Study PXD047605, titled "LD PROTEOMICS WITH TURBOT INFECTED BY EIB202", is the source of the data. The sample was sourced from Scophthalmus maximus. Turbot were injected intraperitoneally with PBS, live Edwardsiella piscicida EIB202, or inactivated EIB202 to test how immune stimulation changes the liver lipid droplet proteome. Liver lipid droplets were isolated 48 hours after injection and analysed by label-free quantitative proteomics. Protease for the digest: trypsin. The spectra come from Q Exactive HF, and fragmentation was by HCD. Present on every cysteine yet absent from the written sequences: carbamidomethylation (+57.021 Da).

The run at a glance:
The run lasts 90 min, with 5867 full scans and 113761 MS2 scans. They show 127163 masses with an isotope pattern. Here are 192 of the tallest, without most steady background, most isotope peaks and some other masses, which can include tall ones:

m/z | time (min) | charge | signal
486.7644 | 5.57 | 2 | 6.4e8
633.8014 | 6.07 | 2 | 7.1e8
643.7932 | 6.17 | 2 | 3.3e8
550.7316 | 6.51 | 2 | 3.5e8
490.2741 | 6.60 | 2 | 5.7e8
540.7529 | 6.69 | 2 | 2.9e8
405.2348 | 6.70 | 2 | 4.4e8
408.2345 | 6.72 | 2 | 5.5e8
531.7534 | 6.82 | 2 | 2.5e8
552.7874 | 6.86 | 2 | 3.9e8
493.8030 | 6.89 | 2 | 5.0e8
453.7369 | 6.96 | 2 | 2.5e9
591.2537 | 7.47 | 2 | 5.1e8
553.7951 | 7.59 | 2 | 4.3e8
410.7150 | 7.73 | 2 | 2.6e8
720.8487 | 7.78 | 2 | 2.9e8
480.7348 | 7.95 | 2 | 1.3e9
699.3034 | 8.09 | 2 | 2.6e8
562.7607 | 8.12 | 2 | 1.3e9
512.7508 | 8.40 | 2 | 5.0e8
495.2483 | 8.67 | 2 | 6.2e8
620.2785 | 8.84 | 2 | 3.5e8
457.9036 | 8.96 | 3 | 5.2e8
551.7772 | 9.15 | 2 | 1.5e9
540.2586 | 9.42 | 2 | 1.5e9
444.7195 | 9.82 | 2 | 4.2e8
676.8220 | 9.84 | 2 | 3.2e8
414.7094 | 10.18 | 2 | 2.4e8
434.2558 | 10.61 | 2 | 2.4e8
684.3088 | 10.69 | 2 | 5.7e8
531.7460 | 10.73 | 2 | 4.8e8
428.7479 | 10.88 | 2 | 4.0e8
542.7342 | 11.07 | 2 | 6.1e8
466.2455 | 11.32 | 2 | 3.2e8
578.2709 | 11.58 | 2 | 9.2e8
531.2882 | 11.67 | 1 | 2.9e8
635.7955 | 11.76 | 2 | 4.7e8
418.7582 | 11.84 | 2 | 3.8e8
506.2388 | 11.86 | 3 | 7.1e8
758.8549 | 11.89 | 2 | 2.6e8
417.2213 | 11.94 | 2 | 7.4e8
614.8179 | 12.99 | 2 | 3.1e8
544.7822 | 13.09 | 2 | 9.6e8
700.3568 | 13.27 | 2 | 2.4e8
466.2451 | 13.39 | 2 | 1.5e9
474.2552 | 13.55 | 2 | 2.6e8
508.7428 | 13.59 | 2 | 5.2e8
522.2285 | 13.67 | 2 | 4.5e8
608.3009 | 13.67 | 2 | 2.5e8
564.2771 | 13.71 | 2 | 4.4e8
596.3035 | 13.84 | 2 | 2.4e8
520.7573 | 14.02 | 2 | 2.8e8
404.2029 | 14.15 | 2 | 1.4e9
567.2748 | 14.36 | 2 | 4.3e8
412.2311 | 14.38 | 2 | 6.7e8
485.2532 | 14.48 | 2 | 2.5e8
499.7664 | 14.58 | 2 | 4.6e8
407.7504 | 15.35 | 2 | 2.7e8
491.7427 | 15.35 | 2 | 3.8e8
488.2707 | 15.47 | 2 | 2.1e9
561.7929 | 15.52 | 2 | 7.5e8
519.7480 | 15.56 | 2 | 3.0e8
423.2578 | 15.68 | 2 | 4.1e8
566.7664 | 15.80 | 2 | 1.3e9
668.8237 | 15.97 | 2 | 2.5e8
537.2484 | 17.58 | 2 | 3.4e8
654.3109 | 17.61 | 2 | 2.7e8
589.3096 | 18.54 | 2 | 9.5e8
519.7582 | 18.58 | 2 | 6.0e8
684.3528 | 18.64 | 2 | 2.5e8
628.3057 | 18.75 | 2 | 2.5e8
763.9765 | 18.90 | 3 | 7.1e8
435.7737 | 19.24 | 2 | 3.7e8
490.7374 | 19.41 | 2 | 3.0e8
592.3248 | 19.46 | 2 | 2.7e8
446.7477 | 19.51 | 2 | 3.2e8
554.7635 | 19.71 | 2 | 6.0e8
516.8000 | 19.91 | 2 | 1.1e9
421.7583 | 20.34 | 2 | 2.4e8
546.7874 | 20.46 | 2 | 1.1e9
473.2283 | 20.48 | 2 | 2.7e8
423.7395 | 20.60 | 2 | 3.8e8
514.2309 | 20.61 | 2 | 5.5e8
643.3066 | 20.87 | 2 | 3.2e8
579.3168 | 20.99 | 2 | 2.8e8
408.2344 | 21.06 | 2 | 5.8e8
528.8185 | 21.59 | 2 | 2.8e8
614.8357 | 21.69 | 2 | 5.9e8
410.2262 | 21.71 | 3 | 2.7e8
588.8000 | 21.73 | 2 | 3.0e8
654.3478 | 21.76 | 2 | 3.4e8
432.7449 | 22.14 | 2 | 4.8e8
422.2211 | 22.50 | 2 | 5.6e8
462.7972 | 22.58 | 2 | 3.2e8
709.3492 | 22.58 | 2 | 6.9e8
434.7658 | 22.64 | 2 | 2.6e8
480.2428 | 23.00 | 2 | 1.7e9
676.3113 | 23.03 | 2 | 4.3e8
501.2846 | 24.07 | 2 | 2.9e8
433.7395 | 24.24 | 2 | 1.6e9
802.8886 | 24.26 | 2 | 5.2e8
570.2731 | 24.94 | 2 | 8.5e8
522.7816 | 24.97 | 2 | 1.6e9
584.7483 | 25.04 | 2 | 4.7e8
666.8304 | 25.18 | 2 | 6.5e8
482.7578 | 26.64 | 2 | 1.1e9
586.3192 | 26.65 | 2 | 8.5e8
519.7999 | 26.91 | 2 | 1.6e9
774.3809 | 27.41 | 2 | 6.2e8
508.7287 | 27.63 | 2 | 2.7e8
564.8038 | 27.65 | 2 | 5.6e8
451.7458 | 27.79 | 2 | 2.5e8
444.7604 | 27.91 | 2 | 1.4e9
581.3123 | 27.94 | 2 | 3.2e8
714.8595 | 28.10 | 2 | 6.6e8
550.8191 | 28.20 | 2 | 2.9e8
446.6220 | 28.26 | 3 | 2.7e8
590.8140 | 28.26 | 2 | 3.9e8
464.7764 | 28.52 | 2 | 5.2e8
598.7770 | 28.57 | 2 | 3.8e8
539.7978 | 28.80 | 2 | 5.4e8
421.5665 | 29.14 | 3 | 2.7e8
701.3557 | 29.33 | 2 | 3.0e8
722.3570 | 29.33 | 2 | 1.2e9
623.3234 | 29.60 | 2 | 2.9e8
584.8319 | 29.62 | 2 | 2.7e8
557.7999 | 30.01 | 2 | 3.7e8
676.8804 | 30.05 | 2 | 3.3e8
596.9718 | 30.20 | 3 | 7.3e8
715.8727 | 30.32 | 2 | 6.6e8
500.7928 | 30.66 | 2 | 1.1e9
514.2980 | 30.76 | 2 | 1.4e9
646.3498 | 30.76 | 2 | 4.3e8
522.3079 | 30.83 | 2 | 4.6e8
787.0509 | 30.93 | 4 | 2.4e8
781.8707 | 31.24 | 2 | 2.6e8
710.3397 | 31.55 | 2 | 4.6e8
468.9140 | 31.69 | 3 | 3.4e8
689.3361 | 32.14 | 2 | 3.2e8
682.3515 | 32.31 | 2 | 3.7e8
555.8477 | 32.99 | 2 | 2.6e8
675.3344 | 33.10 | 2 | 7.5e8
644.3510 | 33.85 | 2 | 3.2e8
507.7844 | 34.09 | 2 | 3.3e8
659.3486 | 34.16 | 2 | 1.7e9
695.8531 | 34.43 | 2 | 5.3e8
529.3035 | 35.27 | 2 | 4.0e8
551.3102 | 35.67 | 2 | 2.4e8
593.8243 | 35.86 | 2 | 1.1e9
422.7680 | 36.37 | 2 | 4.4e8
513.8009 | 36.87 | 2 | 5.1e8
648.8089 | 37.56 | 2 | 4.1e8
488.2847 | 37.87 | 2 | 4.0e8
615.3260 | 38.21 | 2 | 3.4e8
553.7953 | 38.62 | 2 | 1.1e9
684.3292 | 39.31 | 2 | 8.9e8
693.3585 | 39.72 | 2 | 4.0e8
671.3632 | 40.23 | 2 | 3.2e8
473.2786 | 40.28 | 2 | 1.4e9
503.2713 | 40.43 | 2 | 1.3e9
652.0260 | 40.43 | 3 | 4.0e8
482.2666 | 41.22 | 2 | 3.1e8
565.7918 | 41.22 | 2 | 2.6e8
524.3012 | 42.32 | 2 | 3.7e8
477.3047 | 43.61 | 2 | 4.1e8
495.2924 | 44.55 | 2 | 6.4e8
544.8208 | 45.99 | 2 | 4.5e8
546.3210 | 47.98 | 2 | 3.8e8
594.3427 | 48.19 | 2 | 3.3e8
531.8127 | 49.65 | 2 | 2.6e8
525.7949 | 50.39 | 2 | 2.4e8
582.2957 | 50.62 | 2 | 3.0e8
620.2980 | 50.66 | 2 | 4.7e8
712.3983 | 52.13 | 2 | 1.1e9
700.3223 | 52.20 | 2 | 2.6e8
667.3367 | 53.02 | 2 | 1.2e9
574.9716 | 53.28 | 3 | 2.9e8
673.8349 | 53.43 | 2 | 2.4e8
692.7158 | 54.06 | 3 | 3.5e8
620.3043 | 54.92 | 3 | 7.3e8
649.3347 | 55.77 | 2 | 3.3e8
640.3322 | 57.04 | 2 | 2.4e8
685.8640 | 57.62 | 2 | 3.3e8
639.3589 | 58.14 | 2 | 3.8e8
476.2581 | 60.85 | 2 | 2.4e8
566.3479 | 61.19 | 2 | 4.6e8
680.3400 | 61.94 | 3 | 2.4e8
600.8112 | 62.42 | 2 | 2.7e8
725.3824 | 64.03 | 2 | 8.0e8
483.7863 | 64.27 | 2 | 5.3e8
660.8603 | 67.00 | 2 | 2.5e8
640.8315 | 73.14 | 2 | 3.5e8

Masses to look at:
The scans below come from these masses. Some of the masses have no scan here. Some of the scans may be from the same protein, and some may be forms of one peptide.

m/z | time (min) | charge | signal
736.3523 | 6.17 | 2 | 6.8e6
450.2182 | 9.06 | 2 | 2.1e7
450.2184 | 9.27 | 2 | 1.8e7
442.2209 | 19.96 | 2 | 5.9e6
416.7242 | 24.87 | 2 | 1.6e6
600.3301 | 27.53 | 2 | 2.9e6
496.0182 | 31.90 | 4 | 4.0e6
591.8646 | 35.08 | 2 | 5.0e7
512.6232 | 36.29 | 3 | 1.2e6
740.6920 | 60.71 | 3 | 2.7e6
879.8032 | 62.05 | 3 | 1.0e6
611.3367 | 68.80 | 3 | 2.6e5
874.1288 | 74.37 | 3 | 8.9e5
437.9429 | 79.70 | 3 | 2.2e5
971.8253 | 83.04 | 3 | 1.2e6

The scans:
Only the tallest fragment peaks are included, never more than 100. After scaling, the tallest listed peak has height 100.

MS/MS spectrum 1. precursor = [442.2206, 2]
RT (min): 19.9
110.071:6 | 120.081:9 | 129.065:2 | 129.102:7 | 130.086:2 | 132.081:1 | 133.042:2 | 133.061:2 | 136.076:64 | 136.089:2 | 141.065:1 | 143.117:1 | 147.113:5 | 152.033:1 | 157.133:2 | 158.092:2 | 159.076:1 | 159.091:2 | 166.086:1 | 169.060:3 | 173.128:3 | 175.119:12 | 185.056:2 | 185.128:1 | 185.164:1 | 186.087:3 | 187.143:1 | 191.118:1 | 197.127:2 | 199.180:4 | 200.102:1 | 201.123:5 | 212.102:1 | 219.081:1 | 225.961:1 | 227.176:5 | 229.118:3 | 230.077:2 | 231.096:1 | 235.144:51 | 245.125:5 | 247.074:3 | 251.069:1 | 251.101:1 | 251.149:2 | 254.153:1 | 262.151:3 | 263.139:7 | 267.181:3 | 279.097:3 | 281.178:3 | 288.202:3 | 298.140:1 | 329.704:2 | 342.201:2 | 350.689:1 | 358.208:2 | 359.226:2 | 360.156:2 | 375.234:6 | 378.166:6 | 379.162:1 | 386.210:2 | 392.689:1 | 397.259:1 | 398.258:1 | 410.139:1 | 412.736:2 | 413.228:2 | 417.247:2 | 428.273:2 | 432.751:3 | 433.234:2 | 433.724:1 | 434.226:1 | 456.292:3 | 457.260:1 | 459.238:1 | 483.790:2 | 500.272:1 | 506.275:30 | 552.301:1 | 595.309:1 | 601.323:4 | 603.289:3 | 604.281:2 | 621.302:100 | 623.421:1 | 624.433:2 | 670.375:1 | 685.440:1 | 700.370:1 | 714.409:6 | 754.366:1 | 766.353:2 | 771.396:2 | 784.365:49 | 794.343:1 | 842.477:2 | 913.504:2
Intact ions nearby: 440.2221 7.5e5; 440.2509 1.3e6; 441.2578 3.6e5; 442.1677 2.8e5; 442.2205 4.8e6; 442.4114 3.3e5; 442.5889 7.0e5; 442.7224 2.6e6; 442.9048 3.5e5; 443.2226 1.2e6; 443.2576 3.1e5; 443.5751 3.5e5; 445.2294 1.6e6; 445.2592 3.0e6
First choice: VYDMLSR (99%)
Protein: RNA helicase (LOC118303936, A0A8D3DD57)
Identified fragments: [(136.076, "imm(Y)"), (158.092, "y1-NH3"), (173.128, "int. LS-CO"), (175.119, "y1"), (201.123, "int. LS"), (219.081, "int. DM-CO"), (235.144, "a2"), (245.125, "b2-H2O"), (247.074, "int. DM"), (251.101, "int. YD-CO"), (262.151, "y2"), (263.139, "b2"), (279.097, "int. YD"), (358.208, "y3-NH3"), (360.156, "b3-H2O"), (375.234, "y3"), (378.166, "b3"), (392.689, "y6 2+"), (410.139, "int. YDM"), (506.275, "y4"), (603.289, "y5-H2O"), (604.281, "b5-H2O"), (621.302, "y5"), (766.353, "y6-H2O"), (784.365, "y6")]

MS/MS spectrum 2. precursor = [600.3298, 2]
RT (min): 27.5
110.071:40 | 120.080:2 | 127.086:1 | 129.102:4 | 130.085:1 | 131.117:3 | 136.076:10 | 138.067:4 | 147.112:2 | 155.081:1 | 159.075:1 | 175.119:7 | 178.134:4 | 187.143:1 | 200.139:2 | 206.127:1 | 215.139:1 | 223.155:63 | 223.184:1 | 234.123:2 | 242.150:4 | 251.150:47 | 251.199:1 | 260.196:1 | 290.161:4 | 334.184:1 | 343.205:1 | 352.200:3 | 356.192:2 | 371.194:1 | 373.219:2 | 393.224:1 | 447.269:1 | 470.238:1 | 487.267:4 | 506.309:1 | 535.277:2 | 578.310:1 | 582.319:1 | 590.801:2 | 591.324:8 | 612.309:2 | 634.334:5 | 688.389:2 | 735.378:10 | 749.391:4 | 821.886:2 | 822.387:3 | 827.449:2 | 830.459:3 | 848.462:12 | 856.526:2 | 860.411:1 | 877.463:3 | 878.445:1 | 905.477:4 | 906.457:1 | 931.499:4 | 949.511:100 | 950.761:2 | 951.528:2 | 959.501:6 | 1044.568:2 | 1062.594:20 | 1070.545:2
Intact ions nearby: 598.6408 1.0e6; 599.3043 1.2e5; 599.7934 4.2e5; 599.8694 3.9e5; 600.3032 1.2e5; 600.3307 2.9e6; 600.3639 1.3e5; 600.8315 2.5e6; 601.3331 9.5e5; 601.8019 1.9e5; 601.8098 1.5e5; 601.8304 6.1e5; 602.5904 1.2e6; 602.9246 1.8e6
First choice: HITLTFNPTR (99%)
Protein: Transmembrane channel-like protein (SMAX5B_001796, A0A2U9BRD1)
Identified fragments: [(110.071, "imm(H)"), (120.080, "imm(F)"), (175.119, "y1"), (187.143, "int. IT-CO"), (215.139, "int. IT"), (223.155, "a2"), (251.150, "b2"), (334.184, "b3-H2O"), (352.200, "b3"), (356.192, "y3-NH3"), (373.219, "y3"), (447.269, "b4-H2O"), (470.238, "y4-NH3"), (487.267, "y4"), (591.324, "parent-H2O 2+"), (634.334, "y5"), (735.378, "y6"), (827.449, "b7"), (830.459, "y7-H2O"), (848.462, "y7"), (931.499, "y8-H2O"), (949.511, "y8"), (1062.594, "y9")]

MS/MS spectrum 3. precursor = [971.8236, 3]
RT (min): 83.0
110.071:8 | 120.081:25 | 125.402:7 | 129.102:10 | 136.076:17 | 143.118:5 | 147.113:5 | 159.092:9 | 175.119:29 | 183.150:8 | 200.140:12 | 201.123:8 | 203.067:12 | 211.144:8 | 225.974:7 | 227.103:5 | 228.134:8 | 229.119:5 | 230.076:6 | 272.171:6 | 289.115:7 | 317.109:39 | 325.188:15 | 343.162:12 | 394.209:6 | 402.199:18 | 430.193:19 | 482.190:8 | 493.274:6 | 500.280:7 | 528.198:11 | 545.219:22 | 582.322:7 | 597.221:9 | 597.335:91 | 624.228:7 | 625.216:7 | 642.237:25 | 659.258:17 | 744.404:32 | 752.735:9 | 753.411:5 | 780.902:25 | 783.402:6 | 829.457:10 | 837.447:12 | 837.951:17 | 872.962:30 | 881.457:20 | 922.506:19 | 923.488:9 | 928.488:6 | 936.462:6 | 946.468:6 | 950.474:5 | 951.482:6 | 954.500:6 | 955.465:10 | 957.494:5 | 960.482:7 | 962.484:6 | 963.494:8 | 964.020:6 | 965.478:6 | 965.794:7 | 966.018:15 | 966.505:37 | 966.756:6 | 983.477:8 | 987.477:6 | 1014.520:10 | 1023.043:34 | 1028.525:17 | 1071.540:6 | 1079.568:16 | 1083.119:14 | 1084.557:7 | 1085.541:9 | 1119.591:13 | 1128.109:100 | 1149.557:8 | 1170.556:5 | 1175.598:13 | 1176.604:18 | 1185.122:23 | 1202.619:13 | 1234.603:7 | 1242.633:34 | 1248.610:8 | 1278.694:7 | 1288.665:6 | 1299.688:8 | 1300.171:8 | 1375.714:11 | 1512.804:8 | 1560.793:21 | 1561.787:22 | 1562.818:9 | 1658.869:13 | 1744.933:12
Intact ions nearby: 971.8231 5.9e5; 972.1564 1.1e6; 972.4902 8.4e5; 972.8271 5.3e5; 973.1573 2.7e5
First choice: SDNLDNPINSVALGQSLFFHFPPLDR (99%)
Protein: Transmembrane channel-like protein (SMAX5B_001796, A0A2U9BRD1)
Identified fragments: [(110.071, "imm(H)"), (120.081, "imm(F)"), (175.119, "y1"), (183.150, "int. PI-CO"), (200.140, "int. NL-CO"), (201.123, "int. SL"), (203.067, "b2"), (211.144, "int. PI"), (228.134, "int. NL"), (229.119, "int. LD"), (230.076, "int. DN"), (289.115, "a3"), (317.109, "b3"), (325.188, "int. NPI"), (343.162, "int. DNL"), (402.199, "a4"), (430.193, "b4"), (500.280, "y4"), (528.198, "b5-NH3"), (545.219, "b5"), (582.322, "int. PINSVA"), (597.335, "y5"), (642.237, "b6-NH3"), (659.258, "b6"), (744.404, "y6"), (780.902, "y13 2+"), (837.447, "y14 2+"), (837.951, "y14 2+ M+1"), (872.962, "y15 2+"), (881.457, "y7"), (922.506, "y16 2+"), (957.494, "y17-NH3 2+"), (966.018, "y17 2+"), (1014.520, "y18-NH3 2+"), (1023.043, "y18 2+"), (1028.525, "y8"), (1079.568, "y19 2+"), (1085.541, "b20 2+"), (1119.591, "y20-NH3 2+"), (1128.109, "y20 2+"), (1175.598, "y9"), (1176.604, "y21-NH3 2+"), (1185.122, "y21 2+"), (1242.633, "y22 2+"), (1288.665, "y10"), (1375.714, "y11"), (1560.793, "y13"), (1561.787, "y13 M+1"), (1744.933, "y15")]

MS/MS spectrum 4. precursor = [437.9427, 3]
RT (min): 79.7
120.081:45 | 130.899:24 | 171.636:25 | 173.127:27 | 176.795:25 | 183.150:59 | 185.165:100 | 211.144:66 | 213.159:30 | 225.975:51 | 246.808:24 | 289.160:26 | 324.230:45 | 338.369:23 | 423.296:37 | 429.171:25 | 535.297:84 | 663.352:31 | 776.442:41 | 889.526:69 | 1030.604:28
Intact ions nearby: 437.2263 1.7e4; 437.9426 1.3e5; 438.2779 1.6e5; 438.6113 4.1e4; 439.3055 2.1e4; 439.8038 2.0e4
First choice: VIPLLLQFVNR (99%)
Protein: Transmembrane channel-like protein (SMAX5B_001796, A0A2U9BRD1)
Identified fragments: [(120.081, "imm(F)"), (183.150, "int. IP-CO"), (185.165, "a2"), (211.144, "int. IP"), (213.159, "b2"), (289.160, "y2"), (324.230, "int. IPL"), (423.296, "b4"), (535.297, "y4"), (663.352, "y5"), (776.442, "y6"), (889.526, "y7")]

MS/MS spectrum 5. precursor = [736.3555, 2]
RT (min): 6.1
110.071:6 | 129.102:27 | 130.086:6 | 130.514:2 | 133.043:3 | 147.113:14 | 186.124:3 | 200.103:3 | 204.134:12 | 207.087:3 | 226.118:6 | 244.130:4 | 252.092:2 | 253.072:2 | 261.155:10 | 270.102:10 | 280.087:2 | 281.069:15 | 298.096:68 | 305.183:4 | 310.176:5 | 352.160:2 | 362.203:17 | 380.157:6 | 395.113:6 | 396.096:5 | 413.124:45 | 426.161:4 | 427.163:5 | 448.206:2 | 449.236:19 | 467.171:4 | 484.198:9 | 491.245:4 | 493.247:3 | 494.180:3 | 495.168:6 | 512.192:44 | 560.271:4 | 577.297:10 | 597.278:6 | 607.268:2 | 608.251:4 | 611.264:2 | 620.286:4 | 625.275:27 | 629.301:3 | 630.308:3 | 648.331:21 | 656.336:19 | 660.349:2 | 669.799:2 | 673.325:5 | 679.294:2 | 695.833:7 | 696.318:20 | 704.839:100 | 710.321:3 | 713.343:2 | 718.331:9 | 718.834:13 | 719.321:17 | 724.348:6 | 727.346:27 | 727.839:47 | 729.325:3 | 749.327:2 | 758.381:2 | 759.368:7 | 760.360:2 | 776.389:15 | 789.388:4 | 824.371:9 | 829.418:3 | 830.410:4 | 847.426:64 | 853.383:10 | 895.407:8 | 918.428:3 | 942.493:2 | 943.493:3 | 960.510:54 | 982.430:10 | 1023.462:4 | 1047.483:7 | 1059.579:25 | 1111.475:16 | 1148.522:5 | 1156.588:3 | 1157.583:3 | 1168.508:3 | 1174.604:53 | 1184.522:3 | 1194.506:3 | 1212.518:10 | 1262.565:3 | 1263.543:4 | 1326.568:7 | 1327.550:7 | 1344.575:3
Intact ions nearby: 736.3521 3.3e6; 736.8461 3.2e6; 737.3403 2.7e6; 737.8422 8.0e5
First choice: CHDVIAQAQSGTGK (99%)
Protein: RNA helicase (LOC118303936, A0A8D3DD57)
Identified fragments: [(110.071, "imm(H)"), (129.102, "y1-H2O"), (130.086, "y1-NH3"), (133.043, "a1"), (147.113, "y1"), (186.124, "y2-H2O"), (200.103, "int. AQ"), (204.134, "y2"), (270.102, "a2"), (280.087, "b2-H2O"), (298.096, "b2"), (305.183, "y3"), (352.160, "int. HDV"), (362.203, "y4"), (395.113, "b3-H2O"), (413.124, "b3"), (448.206, "b8 2+"), (449.236, "y5"), (484.198, "a4"), (494.180, "b4-H2O"), (512.192, "b4"), (560.271, "y6-NH3"), (577.297, "y6"), (597.278, "a5"), (607.268, "b5-H2O"), (625.275, "b5"), (648.331, "y7"), (656.336, "y13 2+"), (696.318, "b6"), (727.346, "parent-H2O 2+"), (727.839, "parent-NH3 2+"), (758.381, "y8-H2O"), (759.368, "y8-NH3"), (776.389, "y8"), (824.371, "b7"), (829.418, "y9-H2O"), (847.426, "y9"), (895.407, "b8"), (942.493, "y10-H2O"), (960.510, "y10"), (1023.462, "b9"), (1059.579, "y11"), (1156.588, "y12-H2O"), (1157.583, "y12-NH3"), (1174.604, "y12")]

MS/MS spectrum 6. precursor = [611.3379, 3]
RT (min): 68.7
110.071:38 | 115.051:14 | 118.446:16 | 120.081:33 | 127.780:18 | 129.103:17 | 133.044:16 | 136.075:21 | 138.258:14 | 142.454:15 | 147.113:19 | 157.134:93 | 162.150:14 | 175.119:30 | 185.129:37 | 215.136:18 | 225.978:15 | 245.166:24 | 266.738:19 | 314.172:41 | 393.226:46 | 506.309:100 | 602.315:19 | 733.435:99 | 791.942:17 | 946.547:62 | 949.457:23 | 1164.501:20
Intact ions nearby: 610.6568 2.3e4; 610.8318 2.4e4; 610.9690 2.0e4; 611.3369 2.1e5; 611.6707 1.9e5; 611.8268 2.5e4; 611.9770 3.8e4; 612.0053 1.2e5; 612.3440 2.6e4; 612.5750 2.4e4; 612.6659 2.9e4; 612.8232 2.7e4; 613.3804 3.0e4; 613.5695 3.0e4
First choice: AIEVGSTDIGGVNIIAFR (90%)
Protein: Transmembrane channel-like protein (SMAX5B_001796, A0A2U9BRD1)
Identified fragments: [(115.051, "int. GG"), (120.081, "imm(F)"), (157.134, "a2"), (175.119, "y1"), (185.129, "b2"), (314.172, "b3"), (393.226, "y3"), (506.309, "y4"), (733.435, "y6"), (946.547, "y9")]

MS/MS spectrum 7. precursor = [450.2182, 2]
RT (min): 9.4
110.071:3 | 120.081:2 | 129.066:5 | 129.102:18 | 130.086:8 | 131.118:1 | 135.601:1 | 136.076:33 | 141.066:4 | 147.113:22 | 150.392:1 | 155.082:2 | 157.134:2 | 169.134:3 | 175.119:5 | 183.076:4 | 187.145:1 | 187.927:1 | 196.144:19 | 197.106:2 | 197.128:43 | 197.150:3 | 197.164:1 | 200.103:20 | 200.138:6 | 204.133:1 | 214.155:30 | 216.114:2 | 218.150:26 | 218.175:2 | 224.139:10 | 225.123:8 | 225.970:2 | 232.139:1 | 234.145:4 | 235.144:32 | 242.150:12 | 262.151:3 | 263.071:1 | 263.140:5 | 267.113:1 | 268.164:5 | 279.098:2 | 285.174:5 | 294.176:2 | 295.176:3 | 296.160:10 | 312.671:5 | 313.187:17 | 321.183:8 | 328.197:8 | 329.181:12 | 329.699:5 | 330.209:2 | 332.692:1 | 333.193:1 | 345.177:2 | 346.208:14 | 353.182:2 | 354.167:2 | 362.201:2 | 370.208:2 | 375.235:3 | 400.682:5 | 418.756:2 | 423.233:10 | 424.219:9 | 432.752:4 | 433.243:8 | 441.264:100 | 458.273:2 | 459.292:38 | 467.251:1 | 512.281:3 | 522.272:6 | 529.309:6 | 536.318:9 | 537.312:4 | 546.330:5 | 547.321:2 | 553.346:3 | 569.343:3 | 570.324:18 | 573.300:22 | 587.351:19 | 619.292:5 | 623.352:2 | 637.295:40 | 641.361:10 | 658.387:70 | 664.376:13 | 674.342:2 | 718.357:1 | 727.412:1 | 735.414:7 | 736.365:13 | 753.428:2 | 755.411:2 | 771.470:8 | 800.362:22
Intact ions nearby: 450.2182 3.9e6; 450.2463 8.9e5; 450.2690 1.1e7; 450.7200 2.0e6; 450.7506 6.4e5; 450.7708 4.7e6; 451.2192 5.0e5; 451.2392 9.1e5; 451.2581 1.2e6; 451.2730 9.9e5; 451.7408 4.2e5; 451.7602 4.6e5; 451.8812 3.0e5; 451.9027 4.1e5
Compared with scan 1, the neutral mass is about 16.00 Da heavier. Recurring here: that scan's b2, y1, y2 and y3. Moved by the same mass, divided by the ion's charge: that scan's y4 to 522.272, y5 to 637.295, y6 to 800.362, y6 2+ to 400.682.
First choice: VYDM(+15.99)LSR (99%)
Protein: RNA helicase (LOC118303936, A0A8D3DD57)
Identified fragments: [(136.076, "imm(Y)"), (175.119, "y1"), (235.144, "a2"), (262.151, "y2"), (263.140, "b2"), (375.235, "y3"), (400.682, "y6 2+"), (458.273, "y4-CH4SO"), (522.272, "y4"), (573.300, "y5-CH4SO"), (619.292, "y5-H2O"), (637.295, "y5"), (736.365, "y6-CH4SO"), (800.362, "y6")]

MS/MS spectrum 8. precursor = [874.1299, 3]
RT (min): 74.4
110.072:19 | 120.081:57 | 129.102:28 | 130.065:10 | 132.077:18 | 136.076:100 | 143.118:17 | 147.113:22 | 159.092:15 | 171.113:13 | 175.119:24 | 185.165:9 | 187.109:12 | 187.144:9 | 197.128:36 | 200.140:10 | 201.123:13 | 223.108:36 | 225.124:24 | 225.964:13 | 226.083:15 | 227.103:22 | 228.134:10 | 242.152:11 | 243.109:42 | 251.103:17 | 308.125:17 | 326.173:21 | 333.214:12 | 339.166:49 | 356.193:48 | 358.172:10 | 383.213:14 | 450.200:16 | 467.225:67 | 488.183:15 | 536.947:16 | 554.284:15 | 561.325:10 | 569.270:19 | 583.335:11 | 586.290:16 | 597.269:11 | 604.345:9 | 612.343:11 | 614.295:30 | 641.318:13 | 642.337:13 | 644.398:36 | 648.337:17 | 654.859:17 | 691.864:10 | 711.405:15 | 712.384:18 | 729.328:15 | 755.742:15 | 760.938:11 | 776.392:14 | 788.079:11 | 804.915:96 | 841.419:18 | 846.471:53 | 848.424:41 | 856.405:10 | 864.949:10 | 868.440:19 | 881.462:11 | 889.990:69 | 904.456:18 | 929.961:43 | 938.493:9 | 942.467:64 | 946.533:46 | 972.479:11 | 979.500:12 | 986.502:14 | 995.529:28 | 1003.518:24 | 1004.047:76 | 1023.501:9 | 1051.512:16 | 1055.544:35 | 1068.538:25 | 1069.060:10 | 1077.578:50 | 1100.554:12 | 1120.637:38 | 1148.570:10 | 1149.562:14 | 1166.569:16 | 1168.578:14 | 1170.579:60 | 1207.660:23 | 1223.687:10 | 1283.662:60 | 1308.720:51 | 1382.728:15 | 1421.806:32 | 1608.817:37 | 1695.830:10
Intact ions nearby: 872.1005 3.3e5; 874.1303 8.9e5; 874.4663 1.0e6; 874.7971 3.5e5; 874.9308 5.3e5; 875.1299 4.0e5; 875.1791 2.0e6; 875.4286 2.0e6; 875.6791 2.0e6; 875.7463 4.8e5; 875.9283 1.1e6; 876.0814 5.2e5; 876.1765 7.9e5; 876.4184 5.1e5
First choice: (-17.03)-QINQFDLSGNVITSPEHLPTLSVK (99%)
Protein: Transmembrane channel-like protein (SMAX5B_001796, A0A2U9BRD1)
Identified fragments: [(110.072, "imm(H)"), (120.081, "imm(F)"), (129.102, "y1-H2O"), (147.113, "y1"), (197.128, "a2"), (225.124, "b2"), (333.214, "y3"), (339.166, "b3"), (356.193, "int. INQ"), (358.172, "int. SGNV"), (450.200, "b4-NH3"), (467.225, "b4"), (597.269, "b5-NH3"), (604.345, "y11 2+"), (614.295, "b5"), (644.398, "y6"), (654.859, "y12 2+"), (711.405, "y13 2+"), (729.328, "b6"), (760.938, "y14 2+"), (846.471, "y16 2+"), (868.440, "parent-NH3 3+"), (881.462, "y17-NH3 2+"), (889.990, "y17 2+"), (946.533, "y18 2+"), (995.529, "y19-NH3 2+"), (1004.047, "y19 2+"), (1069.060, "y20-NH3 2+"), (1077.578, "y20 2+"), (1120.637, "y10"), (1207.660, "y11"), (1308.720, "y12"), (1421.806, "y13")]

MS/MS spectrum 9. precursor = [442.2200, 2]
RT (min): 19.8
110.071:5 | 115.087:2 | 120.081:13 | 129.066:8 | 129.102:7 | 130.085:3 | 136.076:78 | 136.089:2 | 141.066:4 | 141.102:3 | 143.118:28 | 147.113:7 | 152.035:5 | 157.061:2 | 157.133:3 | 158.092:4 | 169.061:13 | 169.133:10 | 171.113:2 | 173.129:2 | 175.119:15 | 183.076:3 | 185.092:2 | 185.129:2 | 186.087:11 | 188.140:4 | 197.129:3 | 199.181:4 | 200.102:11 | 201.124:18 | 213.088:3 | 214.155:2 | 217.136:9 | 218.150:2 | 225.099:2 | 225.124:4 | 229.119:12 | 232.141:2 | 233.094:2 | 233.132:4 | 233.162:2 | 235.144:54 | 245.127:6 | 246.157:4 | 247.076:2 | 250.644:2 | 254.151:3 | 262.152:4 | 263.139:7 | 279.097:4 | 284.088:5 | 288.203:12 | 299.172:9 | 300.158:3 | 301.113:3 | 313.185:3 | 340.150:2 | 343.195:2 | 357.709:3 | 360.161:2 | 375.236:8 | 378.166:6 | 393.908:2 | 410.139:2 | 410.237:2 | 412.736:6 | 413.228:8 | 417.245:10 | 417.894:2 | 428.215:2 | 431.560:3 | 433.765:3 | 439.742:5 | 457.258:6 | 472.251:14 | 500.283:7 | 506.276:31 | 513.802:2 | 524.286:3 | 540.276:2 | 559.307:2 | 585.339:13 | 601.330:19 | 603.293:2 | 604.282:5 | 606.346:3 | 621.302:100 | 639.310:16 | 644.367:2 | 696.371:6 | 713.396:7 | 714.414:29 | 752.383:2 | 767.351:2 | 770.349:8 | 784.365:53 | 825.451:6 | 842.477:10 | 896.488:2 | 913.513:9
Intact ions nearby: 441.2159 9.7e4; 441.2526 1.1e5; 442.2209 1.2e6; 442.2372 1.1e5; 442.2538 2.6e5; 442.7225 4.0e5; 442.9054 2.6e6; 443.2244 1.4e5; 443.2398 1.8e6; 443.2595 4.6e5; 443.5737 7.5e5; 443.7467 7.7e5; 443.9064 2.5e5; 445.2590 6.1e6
Same precursor as scan 1 and at about the same time. The peaks in common include scan 1's b2, b3, y1, y2, y3, y4, y5 and y6.
First choice: VYDMLSR (99%)
Protein: RNA helicase (LOC118303936, A0A8D3DD57)
Identified fragments: [(136.076, "imm(Y)"), (158.092, "y1-NH3"), (173.129, "int. LS-CO"), (175.119, "y1"), (201.124, "int. LS"), (235.144, "a2"), (245.127, "b2-H2O"), (247.076, "int. DM"), (262.152, "y2"), (263.139, "b2"), (279.097, "int. YD"), (360.161, "int. DML"), (375.236, "y3"), (378.166, "b3"), (410.139, "int. YDM"), (506.276, "y4"), (603.293, "y5-H2O"), (604.282, "b5-H2O"), (621.302, "y5"), (784.365, "y6")]

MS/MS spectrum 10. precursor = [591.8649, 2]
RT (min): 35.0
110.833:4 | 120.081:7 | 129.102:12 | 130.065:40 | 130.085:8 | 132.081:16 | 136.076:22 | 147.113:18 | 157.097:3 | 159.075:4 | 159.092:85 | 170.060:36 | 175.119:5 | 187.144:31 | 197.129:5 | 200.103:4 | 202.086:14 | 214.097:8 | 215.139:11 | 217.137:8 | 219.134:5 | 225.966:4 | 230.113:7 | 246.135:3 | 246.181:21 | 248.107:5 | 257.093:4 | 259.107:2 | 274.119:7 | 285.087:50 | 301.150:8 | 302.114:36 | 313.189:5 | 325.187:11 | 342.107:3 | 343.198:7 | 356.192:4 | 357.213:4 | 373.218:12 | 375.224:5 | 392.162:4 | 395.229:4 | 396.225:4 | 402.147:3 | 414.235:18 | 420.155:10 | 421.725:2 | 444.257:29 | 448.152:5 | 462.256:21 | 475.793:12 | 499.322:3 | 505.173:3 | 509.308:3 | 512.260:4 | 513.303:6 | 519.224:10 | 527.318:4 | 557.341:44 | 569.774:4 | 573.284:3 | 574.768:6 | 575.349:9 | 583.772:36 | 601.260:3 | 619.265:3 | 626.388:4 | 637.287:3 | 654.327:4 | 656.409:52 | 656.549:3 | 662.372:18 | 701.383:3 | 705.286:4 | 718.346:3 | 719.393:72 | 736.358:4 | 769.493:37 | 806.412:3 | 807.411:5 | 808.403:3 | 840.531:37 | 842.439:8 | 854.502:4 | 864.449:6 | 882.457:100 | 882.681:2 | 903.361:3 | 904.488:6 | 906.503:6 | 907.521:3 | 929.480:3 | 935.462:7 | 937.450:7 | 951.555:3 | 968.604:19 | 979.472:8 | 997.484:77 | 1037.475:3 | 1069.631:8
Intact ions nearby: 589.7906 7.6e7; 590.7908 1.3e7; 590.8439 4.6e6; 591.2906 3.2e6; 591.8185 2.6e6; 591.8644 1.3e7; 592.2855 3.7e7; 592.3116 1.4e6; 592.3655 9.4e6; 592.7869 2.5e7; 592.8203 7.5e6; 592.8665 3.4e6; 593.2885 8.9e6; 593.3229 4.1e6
First choice: ITQALVLAPTR (99%)
Protein: RNA helicase (LOC118303936, A0A8D3DD57)
Identified fragments: [(175.119, "y1"), (187.144, "a2"), (197.129, "b2-H2O"), (215.139, "b2"), (301.150, "int. TQA"), (313.189, "int. QAL"), (325.187, "b3-H2O"), (343.198, "b3"), (356.192, "y3-NH3"), (373.218, "y3"), (396.225, "b4-H2O"), (414.235, "b4"), (444.257, "y4"), (475.793, "y9-H2O 2+"), (499.322, "a5"), (509.308, "b5-H2O"), (527.318, "b5"), (557.341, "y5"), (626.388, "b6"), (656.409, "y6"), (769.493, "y7"), (840.531, "y8"), (951.555, "y9-NH3"), (1069.631, "y10")]
Probable co-eluting peptide: WDYGSLSEVK (2+), giving y1 147.113, y2 246.181, b2 302.114, y3 375.224, y4 462.256, y6 662.372, y7 719.393, y8 882.457, y9 997.484

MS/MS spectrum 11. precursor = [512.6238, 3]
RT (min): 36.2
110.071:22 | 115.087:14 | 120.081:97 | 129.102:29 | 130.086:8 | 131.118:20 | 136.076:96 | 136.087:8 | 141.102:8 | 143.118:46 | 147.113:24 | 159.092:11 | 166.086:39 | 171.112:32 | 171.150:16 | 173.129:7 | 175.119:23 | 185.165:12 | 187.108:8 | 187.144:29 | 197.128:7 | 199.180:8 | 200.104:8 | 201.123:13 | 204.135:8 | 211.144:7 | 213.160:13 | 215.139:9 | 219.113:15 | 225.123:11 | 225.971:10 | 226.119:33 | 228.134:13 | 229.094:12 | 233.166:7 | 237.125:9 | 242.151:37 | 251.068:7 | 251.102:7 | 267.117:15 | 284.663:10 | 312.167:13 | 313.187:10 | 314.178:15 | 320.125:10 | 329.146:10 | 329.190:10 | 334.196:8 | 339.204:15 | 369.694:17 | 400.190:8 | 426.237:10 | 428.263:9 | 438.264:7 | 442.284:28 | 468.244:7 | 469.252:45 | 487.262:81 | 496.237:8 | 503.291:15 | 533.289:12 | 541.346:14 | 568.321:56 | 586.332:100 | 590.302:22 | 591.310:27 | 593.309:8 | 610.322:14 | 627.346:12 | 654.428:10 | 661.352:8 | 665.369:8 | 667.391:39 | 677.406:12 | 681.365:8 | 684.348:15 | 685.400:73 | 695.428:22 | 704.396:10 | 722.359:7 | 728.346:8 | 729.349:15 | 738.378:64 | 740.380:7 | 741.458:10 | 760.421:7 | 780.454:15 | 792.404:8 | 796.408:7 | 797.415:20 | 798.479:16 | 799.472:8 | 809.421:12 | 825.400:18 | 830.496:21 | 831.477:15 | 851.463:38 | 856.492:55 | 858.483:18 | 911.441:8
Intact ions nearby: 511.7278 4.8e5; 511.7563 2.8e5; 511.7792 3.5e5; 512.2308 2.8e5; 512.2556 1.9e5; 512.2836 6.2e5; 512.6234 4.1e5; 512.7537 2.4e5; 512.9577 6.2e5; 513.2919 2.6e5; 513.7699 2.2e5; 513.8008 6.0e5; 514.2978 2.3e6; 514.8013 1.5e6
First choice: LQAEAPQIVVGTPGR (99%)
Protein: RNA helicase (LOC118303936, A0A8D3DD57)
Identified fragments: [(175.119, "y1"), (225.123, "b2-NH3"), (242.151, "b2"), (284.663, "y6-H2O 2+"), (312.167, "y3-NH3"), (313.187, "b3"), (329.146, "int. QAE"), (329.190, "y3"), (334.196, "y7-H2O 2+"), (339.204, "int. PQI"), (469.252, "y5-H2O"), (487.262, "y5"), (496.237, "b5-NH3"), (503.291, "y10-H2O 2+"), (568.321, "y6-H2O"), (586.332, "y6"), (610.322, "b6"), (667.391, "y7-H2O"), (685.400, "y7"), (738.378, "b7"), (798.479, "y8"), (851.463, "b8")]

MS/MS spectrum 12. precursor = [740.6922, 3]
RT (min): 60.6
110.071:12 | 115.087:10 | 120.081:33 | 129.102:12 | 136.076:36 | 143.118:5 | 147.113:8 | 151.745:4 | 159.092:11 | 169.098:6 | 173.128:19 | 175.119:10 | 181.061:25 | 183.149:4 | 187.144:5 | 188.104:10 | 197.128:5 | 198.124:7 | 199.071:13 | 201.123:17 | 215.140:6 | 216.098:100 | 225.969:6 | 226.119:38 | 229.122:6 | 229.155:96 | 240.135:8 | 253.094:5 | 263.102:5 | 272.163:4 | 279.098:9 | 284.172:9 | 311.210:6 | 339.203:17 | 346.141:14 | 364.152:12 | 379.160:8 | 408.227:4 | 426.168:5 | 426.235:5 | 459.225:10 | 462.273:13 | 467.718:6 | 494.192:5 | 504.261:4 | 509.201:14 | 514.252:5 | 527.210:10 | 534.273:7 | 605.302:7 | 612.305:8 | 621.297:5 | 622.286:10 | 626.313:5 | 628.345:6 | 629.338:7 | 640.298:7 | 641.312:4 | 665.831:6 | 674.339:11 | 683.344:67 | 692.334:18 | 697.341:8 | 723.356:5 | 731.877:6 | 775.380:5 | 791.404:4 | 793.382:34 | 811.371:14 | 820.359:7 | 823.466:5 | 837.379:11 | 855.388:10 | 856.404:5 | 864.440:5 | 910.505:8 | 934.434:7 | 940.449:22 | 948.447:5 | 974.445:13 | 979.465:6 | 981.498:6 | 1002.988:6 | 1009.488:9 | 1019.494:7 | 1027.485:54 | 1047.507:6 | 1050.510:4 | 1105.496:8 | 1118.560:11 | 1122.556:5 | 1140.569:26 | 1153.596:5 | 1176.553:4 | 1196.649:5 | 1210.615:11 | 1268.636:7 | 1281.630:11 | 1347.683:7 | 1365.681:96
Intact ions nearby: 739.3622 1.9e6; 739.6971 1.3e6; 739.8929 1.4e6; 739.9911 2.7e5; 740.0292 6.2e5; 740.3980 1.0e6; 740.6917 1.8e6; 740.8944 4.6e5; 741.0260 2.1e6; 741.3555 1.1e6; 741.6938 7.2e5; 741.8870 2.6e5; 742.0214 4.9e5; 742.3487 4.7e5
First choice: SQYDFTLPQISFTSTGYHK (99%)
Protein: Transmembrane channel-like protein (SMAX5B_001796, A0A2U9BRD1)
Identified fragments: [(110.071, "imm(H)"), (120.081, "imm(F)"), (129.102, "y1-H2O"), (136.076, "imm(Y)"), (147.113, "y1"), (173.128, "int. IS-CO"), (187.144, "int. TL-CO"), (188.104, "a2"), (197.128, "int. TL-H2O"), (198.124, "int. PQ-CO"), (199.071, "b2-NH3"), (201.123, "int. IS"), (215.140, "int. TL"), (216.098, "b2"), (226.119, "int. PQ"), (263.102, "int. DF"), (279.098, "int. YD"), (284.172, "y2"), (339.203, "int. LPQ"), (346.141, "int. DFT-H2O"), (364.152, "int. DFT"), (379.160, "b3"), (426.168, "int. YDF"), (426.235, "int. PQIS"), (494.192, "b4"), (504.261, "y4"), (514.252, "y9 2+"), (605.302, "y5"), (626.313, "y11-NH3 2+"), (683.344, "y12 2+"), (692.334, "y6"), (775.380, "y7-H2O"), (793.382, "y7"), (837.379, "b7-H2O"), (855.388, "b7"), (934.434, "b8-H2O"), (940.449, "y8"), (1002.988, "y17 2+"), (1009.488, "y9-H2O"), (1027.485, "y9"), (1122.556, "y10-H2O"), (1140.569, "y10"), (1176.553, "b10-NH3"), (1268.636, "y11"), (1347.683, "y12-H2O"), (1365.681, "y12")]

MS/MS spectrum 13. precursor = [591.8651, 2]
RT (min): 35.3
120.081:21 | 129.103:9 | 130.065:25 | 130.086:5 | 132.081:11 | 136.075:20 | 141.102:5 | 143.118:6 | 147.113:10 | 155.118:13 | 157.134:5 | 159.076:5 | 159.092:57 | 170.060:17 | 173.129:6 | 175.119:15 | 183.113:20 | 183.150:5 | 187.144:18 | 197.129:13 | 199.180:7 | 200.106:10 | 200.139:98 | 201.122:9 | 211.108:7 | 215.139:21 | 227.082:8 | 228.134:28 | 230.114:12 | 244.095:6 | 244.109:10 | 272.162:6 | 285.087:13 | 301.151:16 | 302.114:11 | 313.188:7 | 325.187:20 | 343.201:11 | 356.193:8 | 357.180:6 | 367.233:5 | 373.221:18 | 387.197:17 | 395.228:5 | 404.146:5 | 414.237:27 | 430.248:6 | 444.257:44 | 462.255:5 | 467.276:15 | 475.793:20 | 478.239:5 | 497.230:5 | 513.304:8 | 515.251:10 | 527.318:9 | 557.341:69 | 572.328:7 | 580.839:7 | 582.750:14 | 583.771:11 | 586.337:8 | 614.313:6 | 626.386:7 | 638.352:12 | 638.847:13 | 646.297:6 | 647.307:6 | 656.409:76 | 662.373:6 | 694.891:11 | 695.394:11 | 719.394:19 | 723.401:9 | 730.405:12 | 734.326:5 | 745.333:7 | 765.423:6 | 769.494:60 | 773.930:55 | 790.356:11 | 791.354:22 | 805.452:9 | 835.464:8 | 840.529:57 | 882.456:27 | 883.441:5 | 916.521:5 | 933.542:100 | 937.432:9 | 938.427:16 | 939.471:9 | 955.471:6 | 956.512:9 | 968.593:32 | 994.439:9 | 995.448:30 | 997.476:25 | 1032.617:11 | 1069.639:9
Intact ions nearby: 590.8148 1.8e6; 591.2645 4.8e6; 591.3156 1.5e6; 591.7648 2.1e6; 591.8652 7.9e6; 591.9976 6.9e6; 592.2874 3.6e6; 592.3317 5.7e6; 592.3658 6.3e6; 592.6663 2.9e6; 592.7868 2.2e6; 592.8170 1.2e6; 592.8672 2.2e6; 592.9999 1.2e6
Same precursor as scan 10 and at about the same time. The peaks in common include that scan's y1, y3, y4, y5, y6, y7, y8 and y10.
First choice: ITQALVLAPTR (99%)
Protein: RNA helicase (LOC118303936, A0A8D3DD57)
Identified fragments: [(175.119, "y1"), (187.144, "a2"), (197.129, "b2-H2O"), (215.139, "b2"), (301.151, "int. TQA"), (313.188, "int. QAL"), (325.187, "b3-H2O"), (343.201, "b3"), (356.193, "y3-NH3"), (373.221, "y3"), (414.237, "b4"), (444.257, "y4"), (475.793, "y9-H2O 2+"), (527.318, "b5"), (557.341, "y5"), (626.386, "b6"), (656.409, "y6"), (769.494, "y7"), (840.529, "y8"), (968.593, "y9"), (1069.639, "y10")]
Probable co-eluting peptide: WDYGSLSEVK (2+), giving y1 147.113, b2 302.114, y4 462.255, y6 662.373, y7 719.394, y8 882.456

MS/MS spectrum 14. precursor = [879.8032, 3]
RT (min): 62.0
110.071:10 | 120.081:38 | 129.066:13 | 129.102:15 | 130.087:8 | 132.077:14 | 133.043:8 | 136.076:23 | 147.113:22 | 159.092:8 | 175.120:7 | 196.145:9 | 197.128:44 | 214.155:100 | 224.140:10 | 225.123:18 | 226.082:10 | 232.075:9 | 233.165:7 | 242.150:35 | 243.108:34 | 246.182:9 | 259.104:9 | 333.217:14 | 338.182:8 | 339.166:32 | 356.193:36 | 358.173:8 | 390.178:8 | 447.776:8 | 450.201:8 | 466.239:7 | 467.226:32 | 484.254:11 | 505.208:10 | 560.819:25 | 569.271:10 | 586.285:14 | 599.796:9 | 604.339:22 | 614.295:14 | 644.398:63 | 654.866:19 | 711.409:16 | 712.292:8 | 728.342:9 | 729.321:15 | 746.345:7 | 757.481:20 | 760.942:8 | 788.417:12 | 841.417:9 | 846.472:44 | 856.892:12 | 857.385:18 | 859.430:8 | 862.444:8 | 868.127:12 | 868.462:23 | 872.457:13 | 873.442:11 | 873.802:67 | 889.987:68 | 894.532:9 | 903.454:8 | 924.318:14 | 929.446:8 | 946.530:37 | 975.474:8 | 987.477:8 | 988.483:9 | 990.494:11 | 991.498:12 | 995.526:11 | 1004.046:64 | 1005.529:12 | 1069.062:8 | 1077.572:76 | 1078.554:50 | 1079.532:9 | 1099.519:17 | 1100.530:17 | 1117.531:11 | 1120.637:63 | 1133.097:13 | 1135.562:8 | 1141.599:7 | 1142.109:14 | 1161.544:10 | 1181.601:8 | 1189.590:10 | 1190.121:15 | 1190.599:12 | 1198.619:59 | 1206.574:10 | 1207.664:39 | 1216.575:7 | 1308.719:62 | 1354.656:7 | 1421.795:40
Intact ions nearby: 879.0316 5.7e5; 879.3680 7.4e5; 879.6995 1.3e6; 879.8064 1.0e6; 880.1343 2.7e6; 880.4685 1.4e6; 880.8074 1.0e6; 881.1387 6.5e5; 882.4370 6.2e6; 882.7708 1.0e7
Compared with scan 8, this peptide measures about 17.02 Da heavier. The peaks in common include that scan's y13, y13 2+, y14 2+, y16 2+, y17 2+, y18 2+, y19 2+ and y20 2+. Shifted by that mass: scan 8's b2 to 242.150, b3 to 356.193, b4 to 484.254, b6 to 746.345.
First choice: QINQFDLSGNVITSPEHLPTLSVK (99%)
Protein: Transmembrane channel-like protein (SMAX5B_001796, A0A2U9BRD1)
Identified fragments: [(110.071, "imm(H)"), (120.081, "imm(F)"), (129.102, "y1-H2O"), (130.087, "y1-NH3"), (147.113, "y1"), (214.155, "a2"), (224.140, "b2-H2O"), (225.123, "b2-NH3"), (242.150, "b2"), (243.108, "int. NQ"), (246.182, "y2"), (259.104, "int. SGN"), (333.217, "y3"), (338.182, "b3-H2O"), (339.166, "b3-NH3"), (356.193, "b3"), (358.173, "int. SGNV"), (390.178, "int. NQF"), (447.776, "y8 2+"), (466.239, "b4-H2O"), (467.226, "b4-NH3"), (484.254, "b4"), (505.208, "int. NQFD"), (560.819, "y10 2+"), (604.339, "y11 2+"), (614.295, "b5-NH3"), (644.398, "y6"), (654.866, "y12 2+"), (711.409, "y13 2+"), (728.342, "b6-H2O"), (729.321, "b6-NH3"), (746.345, "b6"), (757.481, "y7"), (760.942, "y14 2+"), (841.417, "b7-H2O"), (846.472, "y16 2+"), (859.430, "b7"), (873.802, "parent-H2O 3+"), (889.987, "y17 2+"), (894.532, "y8"), (929.446, "b8-NH3"), (946.530, "y18 2+"), (988.483, "b18-H2O 2+"), (995.526, "y19-NH3 2+"), (1004.046, "y19 2+"), (1069.062, "y20-NH3 2+"), (1077.572, "y20 2+"), (1099.519, "b10-H2O"), (1100.530, "b10-H2O M+1"), (1117.531, "b10"), (1120.637, "y10"), (1133.097, "y21-NH3 2+"), (1141.599, "y21 2+"), (1142.109, "y21 2+ M+1"), (1190.121, "y22-NH3 2+"), (1198.619, "y22 2+"), (1207.664, "y11"), (1216.575, "b11"), (1308.719, "y12"), (1421.795, "y13")]

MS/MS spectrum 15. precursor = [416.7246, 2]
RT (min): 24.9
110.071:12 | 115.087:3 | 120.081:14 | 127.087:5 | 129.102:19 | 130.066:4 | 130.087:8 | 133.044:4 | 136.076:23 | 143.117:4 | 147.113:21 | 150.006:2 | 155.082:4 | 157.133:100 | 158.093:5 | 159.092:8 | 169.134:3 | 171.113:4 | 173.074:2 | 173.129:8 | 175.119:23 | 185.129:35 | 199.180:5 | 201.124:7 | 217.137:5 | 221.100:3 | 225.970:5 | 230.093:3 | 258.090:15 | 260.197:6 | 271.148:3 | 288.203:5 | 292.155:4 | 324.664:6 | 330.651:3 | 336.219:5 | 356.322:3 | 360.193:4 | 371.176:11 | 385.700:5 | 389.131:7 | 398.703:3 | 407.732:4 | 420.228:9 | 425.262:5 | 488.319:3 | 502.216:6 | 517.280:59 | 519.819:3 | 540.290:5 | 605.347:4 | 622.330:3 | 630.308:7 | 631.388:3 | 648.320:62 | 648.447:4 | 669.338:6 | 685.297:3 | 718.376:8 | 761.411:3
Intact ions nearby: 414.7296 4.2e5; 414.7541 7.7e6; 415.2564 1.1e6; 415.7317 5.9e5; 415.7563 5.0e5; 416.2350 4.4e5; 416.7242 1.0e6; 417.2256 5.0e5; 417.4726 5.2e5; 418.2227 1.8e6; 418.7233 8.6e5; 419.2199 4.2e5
First choice: AIMPCIK (99%)
Protein: RNA helicase (LOC118303936, A0A8D3DD57)
Identified fragments: [(129.102, "y1-H2O"), (130.087, "y1-NH3"), (133.044, "imm(C(cam))"), (147.113, "y1"), (157.133, "a2"), (185.129, "b2"), (258.090, "int. PC"), (260.197, "y2"), (324.664, "y5 2+"), (371.176, "int. PCI"), (389.131, "int. MPC"), (420.228, "y3"), (502.216, "int. IMPC"), (517.280, "y4"), (648.320, "y5"), (761.411, "y6")]

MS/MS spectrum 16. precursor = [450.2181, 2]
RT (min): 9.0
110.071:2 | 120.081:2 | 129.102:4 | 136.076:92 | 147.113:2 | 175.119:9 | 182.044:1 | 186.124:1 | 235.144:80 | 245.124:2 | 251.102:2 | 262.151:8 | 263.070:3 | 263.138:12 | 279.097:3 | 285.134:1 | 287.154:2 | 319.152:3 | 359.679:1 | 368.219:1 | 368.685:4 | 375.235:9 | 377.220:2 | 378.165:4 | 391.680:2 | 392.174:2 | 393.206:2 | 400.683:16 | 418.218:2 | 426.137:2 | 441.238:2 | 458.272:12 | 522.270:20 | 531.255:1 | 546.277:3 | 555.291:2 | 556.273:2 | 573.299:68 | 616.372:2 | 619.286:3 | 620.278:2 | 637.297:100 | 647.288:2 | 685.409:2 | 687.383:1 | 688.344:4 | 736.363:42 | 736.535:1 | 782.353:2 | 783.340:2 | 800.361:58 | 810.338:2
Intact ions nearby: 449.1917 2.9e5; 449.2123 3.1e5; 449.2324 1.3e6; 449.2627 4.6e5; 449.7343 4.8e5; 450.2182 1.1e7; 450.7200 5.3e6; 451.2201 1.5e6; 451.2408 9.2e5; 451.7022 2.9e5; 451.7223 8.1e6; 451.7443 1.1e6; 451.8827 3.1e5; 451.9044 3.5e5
The same precursor as scan 7 and at about the same time. Shared peaks include that scan's b2, y1, y2, y3, y4, y5, y6 and y6 2+.
First choice: VYDM(+15.99)LSR (99%)
Protein: RNA helicase (LOC118303936, A0A8D3DD57)
Identified fragments: [(136.076, "imm(Y)"), (175.119, "y1"), (235.144, "a2"), (251.102, "int. YD-CO"), (262.151, "y2"), (263.070, "int. DM(+15.99)"), (263.138, "b2"), (279.097, "int. YD"), (287.154, "y5-CH4SO 2+"), (319.152, "y5 2+"), (368.685, "y6-CH4SO 2+"), (375.235, "y3"), (378.165, "b3"), (391.680, "y6-H2O 2+"), (392.174, "y6-NH3 2+"), (400.683, "y6 2+"), (418.218, "parent-CH4SO 2+"), (458.272, "y4-CH4SO"), (522.270, "y4"), (573.299, "y5-CH4SO"), (619.286, "y5-H2O"), (620.278, "b5-H2O"), (637.297, "y5"), (736.363, "y6-CH4SO"), (782.353, "y6-H2O"), (783.340, "y6-NH3"), (800.361, "y6")]

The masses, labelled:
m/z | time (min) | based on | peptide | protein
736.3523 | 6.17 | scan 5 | CHDVIAQAQSGTGK | RNA helicase (A0A8D3DD57)
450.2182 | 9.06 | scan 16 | VYDM(+15.99)LSR | RNA helicase (A0A8D3DD57)
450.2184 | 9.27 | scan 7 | VYDM(+15.99)LSR | RNA helicase (A0A8D3DD57)
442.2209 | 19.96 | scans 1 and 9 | VYDMLSR | RNA helicase (A0A8D3DD57)
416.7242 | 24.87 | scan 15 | AIMPCIK | RNA helicase (A0A8D3DD57)
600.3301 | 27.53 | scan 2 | HITLTFNPTR | Transmembrane channel-like protein (A0A2U9BRD1)
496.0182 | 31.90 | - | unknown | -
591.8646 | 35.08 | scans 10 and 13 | ITQALVLAPTR | RNA helicase (A0A8D3DD57)
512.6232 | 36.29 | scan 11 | LQAEAPQIVVGTPGR | RNA helicase (A0A8D3DD57)
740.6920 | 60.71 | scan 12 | SQYDFTLPQISFTSTGYHK | Transmembrane channel-like protein (A0A2U9BRD1)
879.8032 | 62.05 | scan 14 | QINQFDLSGNVITSPEHLPTLSVK | Transmembrane channel-like protein (A0A2U9BRD1)
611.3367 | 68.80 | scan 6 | AIEVGSTDIGGVNIIAFR | Transmembrane channel-like protein (A0A2U9BRD1)
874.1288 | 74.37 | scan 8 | (-17.03)-QINQFDLSGNVITSPEHLPTLSVK | Transmembrane channel-like protein (A0A2U9BRD1)
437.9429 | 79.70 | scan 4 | VIPLLLQFVNR | Transmembrane channel-like protein (A0A2U9BRD1)
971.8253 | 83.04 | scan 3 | SDNLDNPINSVALGQSLFFHFPPLDR | Transmembrane channel-like protein (A0A2U9BRD1)

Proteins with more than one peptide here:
- Scans 1, 5, 7, 9, 10, 11, 13, 15 and 16: 5 peptides of RNA helicase (LOC118303936, A0A8D3DD57). These scans cover residues 95-115, 133-143 and 180-201 of its 439 residues.
- Scans 2, 3, 4, 6, 8, 12 and 14: 6 peptides of Transmembrane channel-like protein (SMAX5B_001796, A0A2U9BRD1). These scans cover residues 1826-1867, 1871-1896, 1912-1940 and 1971-1981 of its 2013 residues.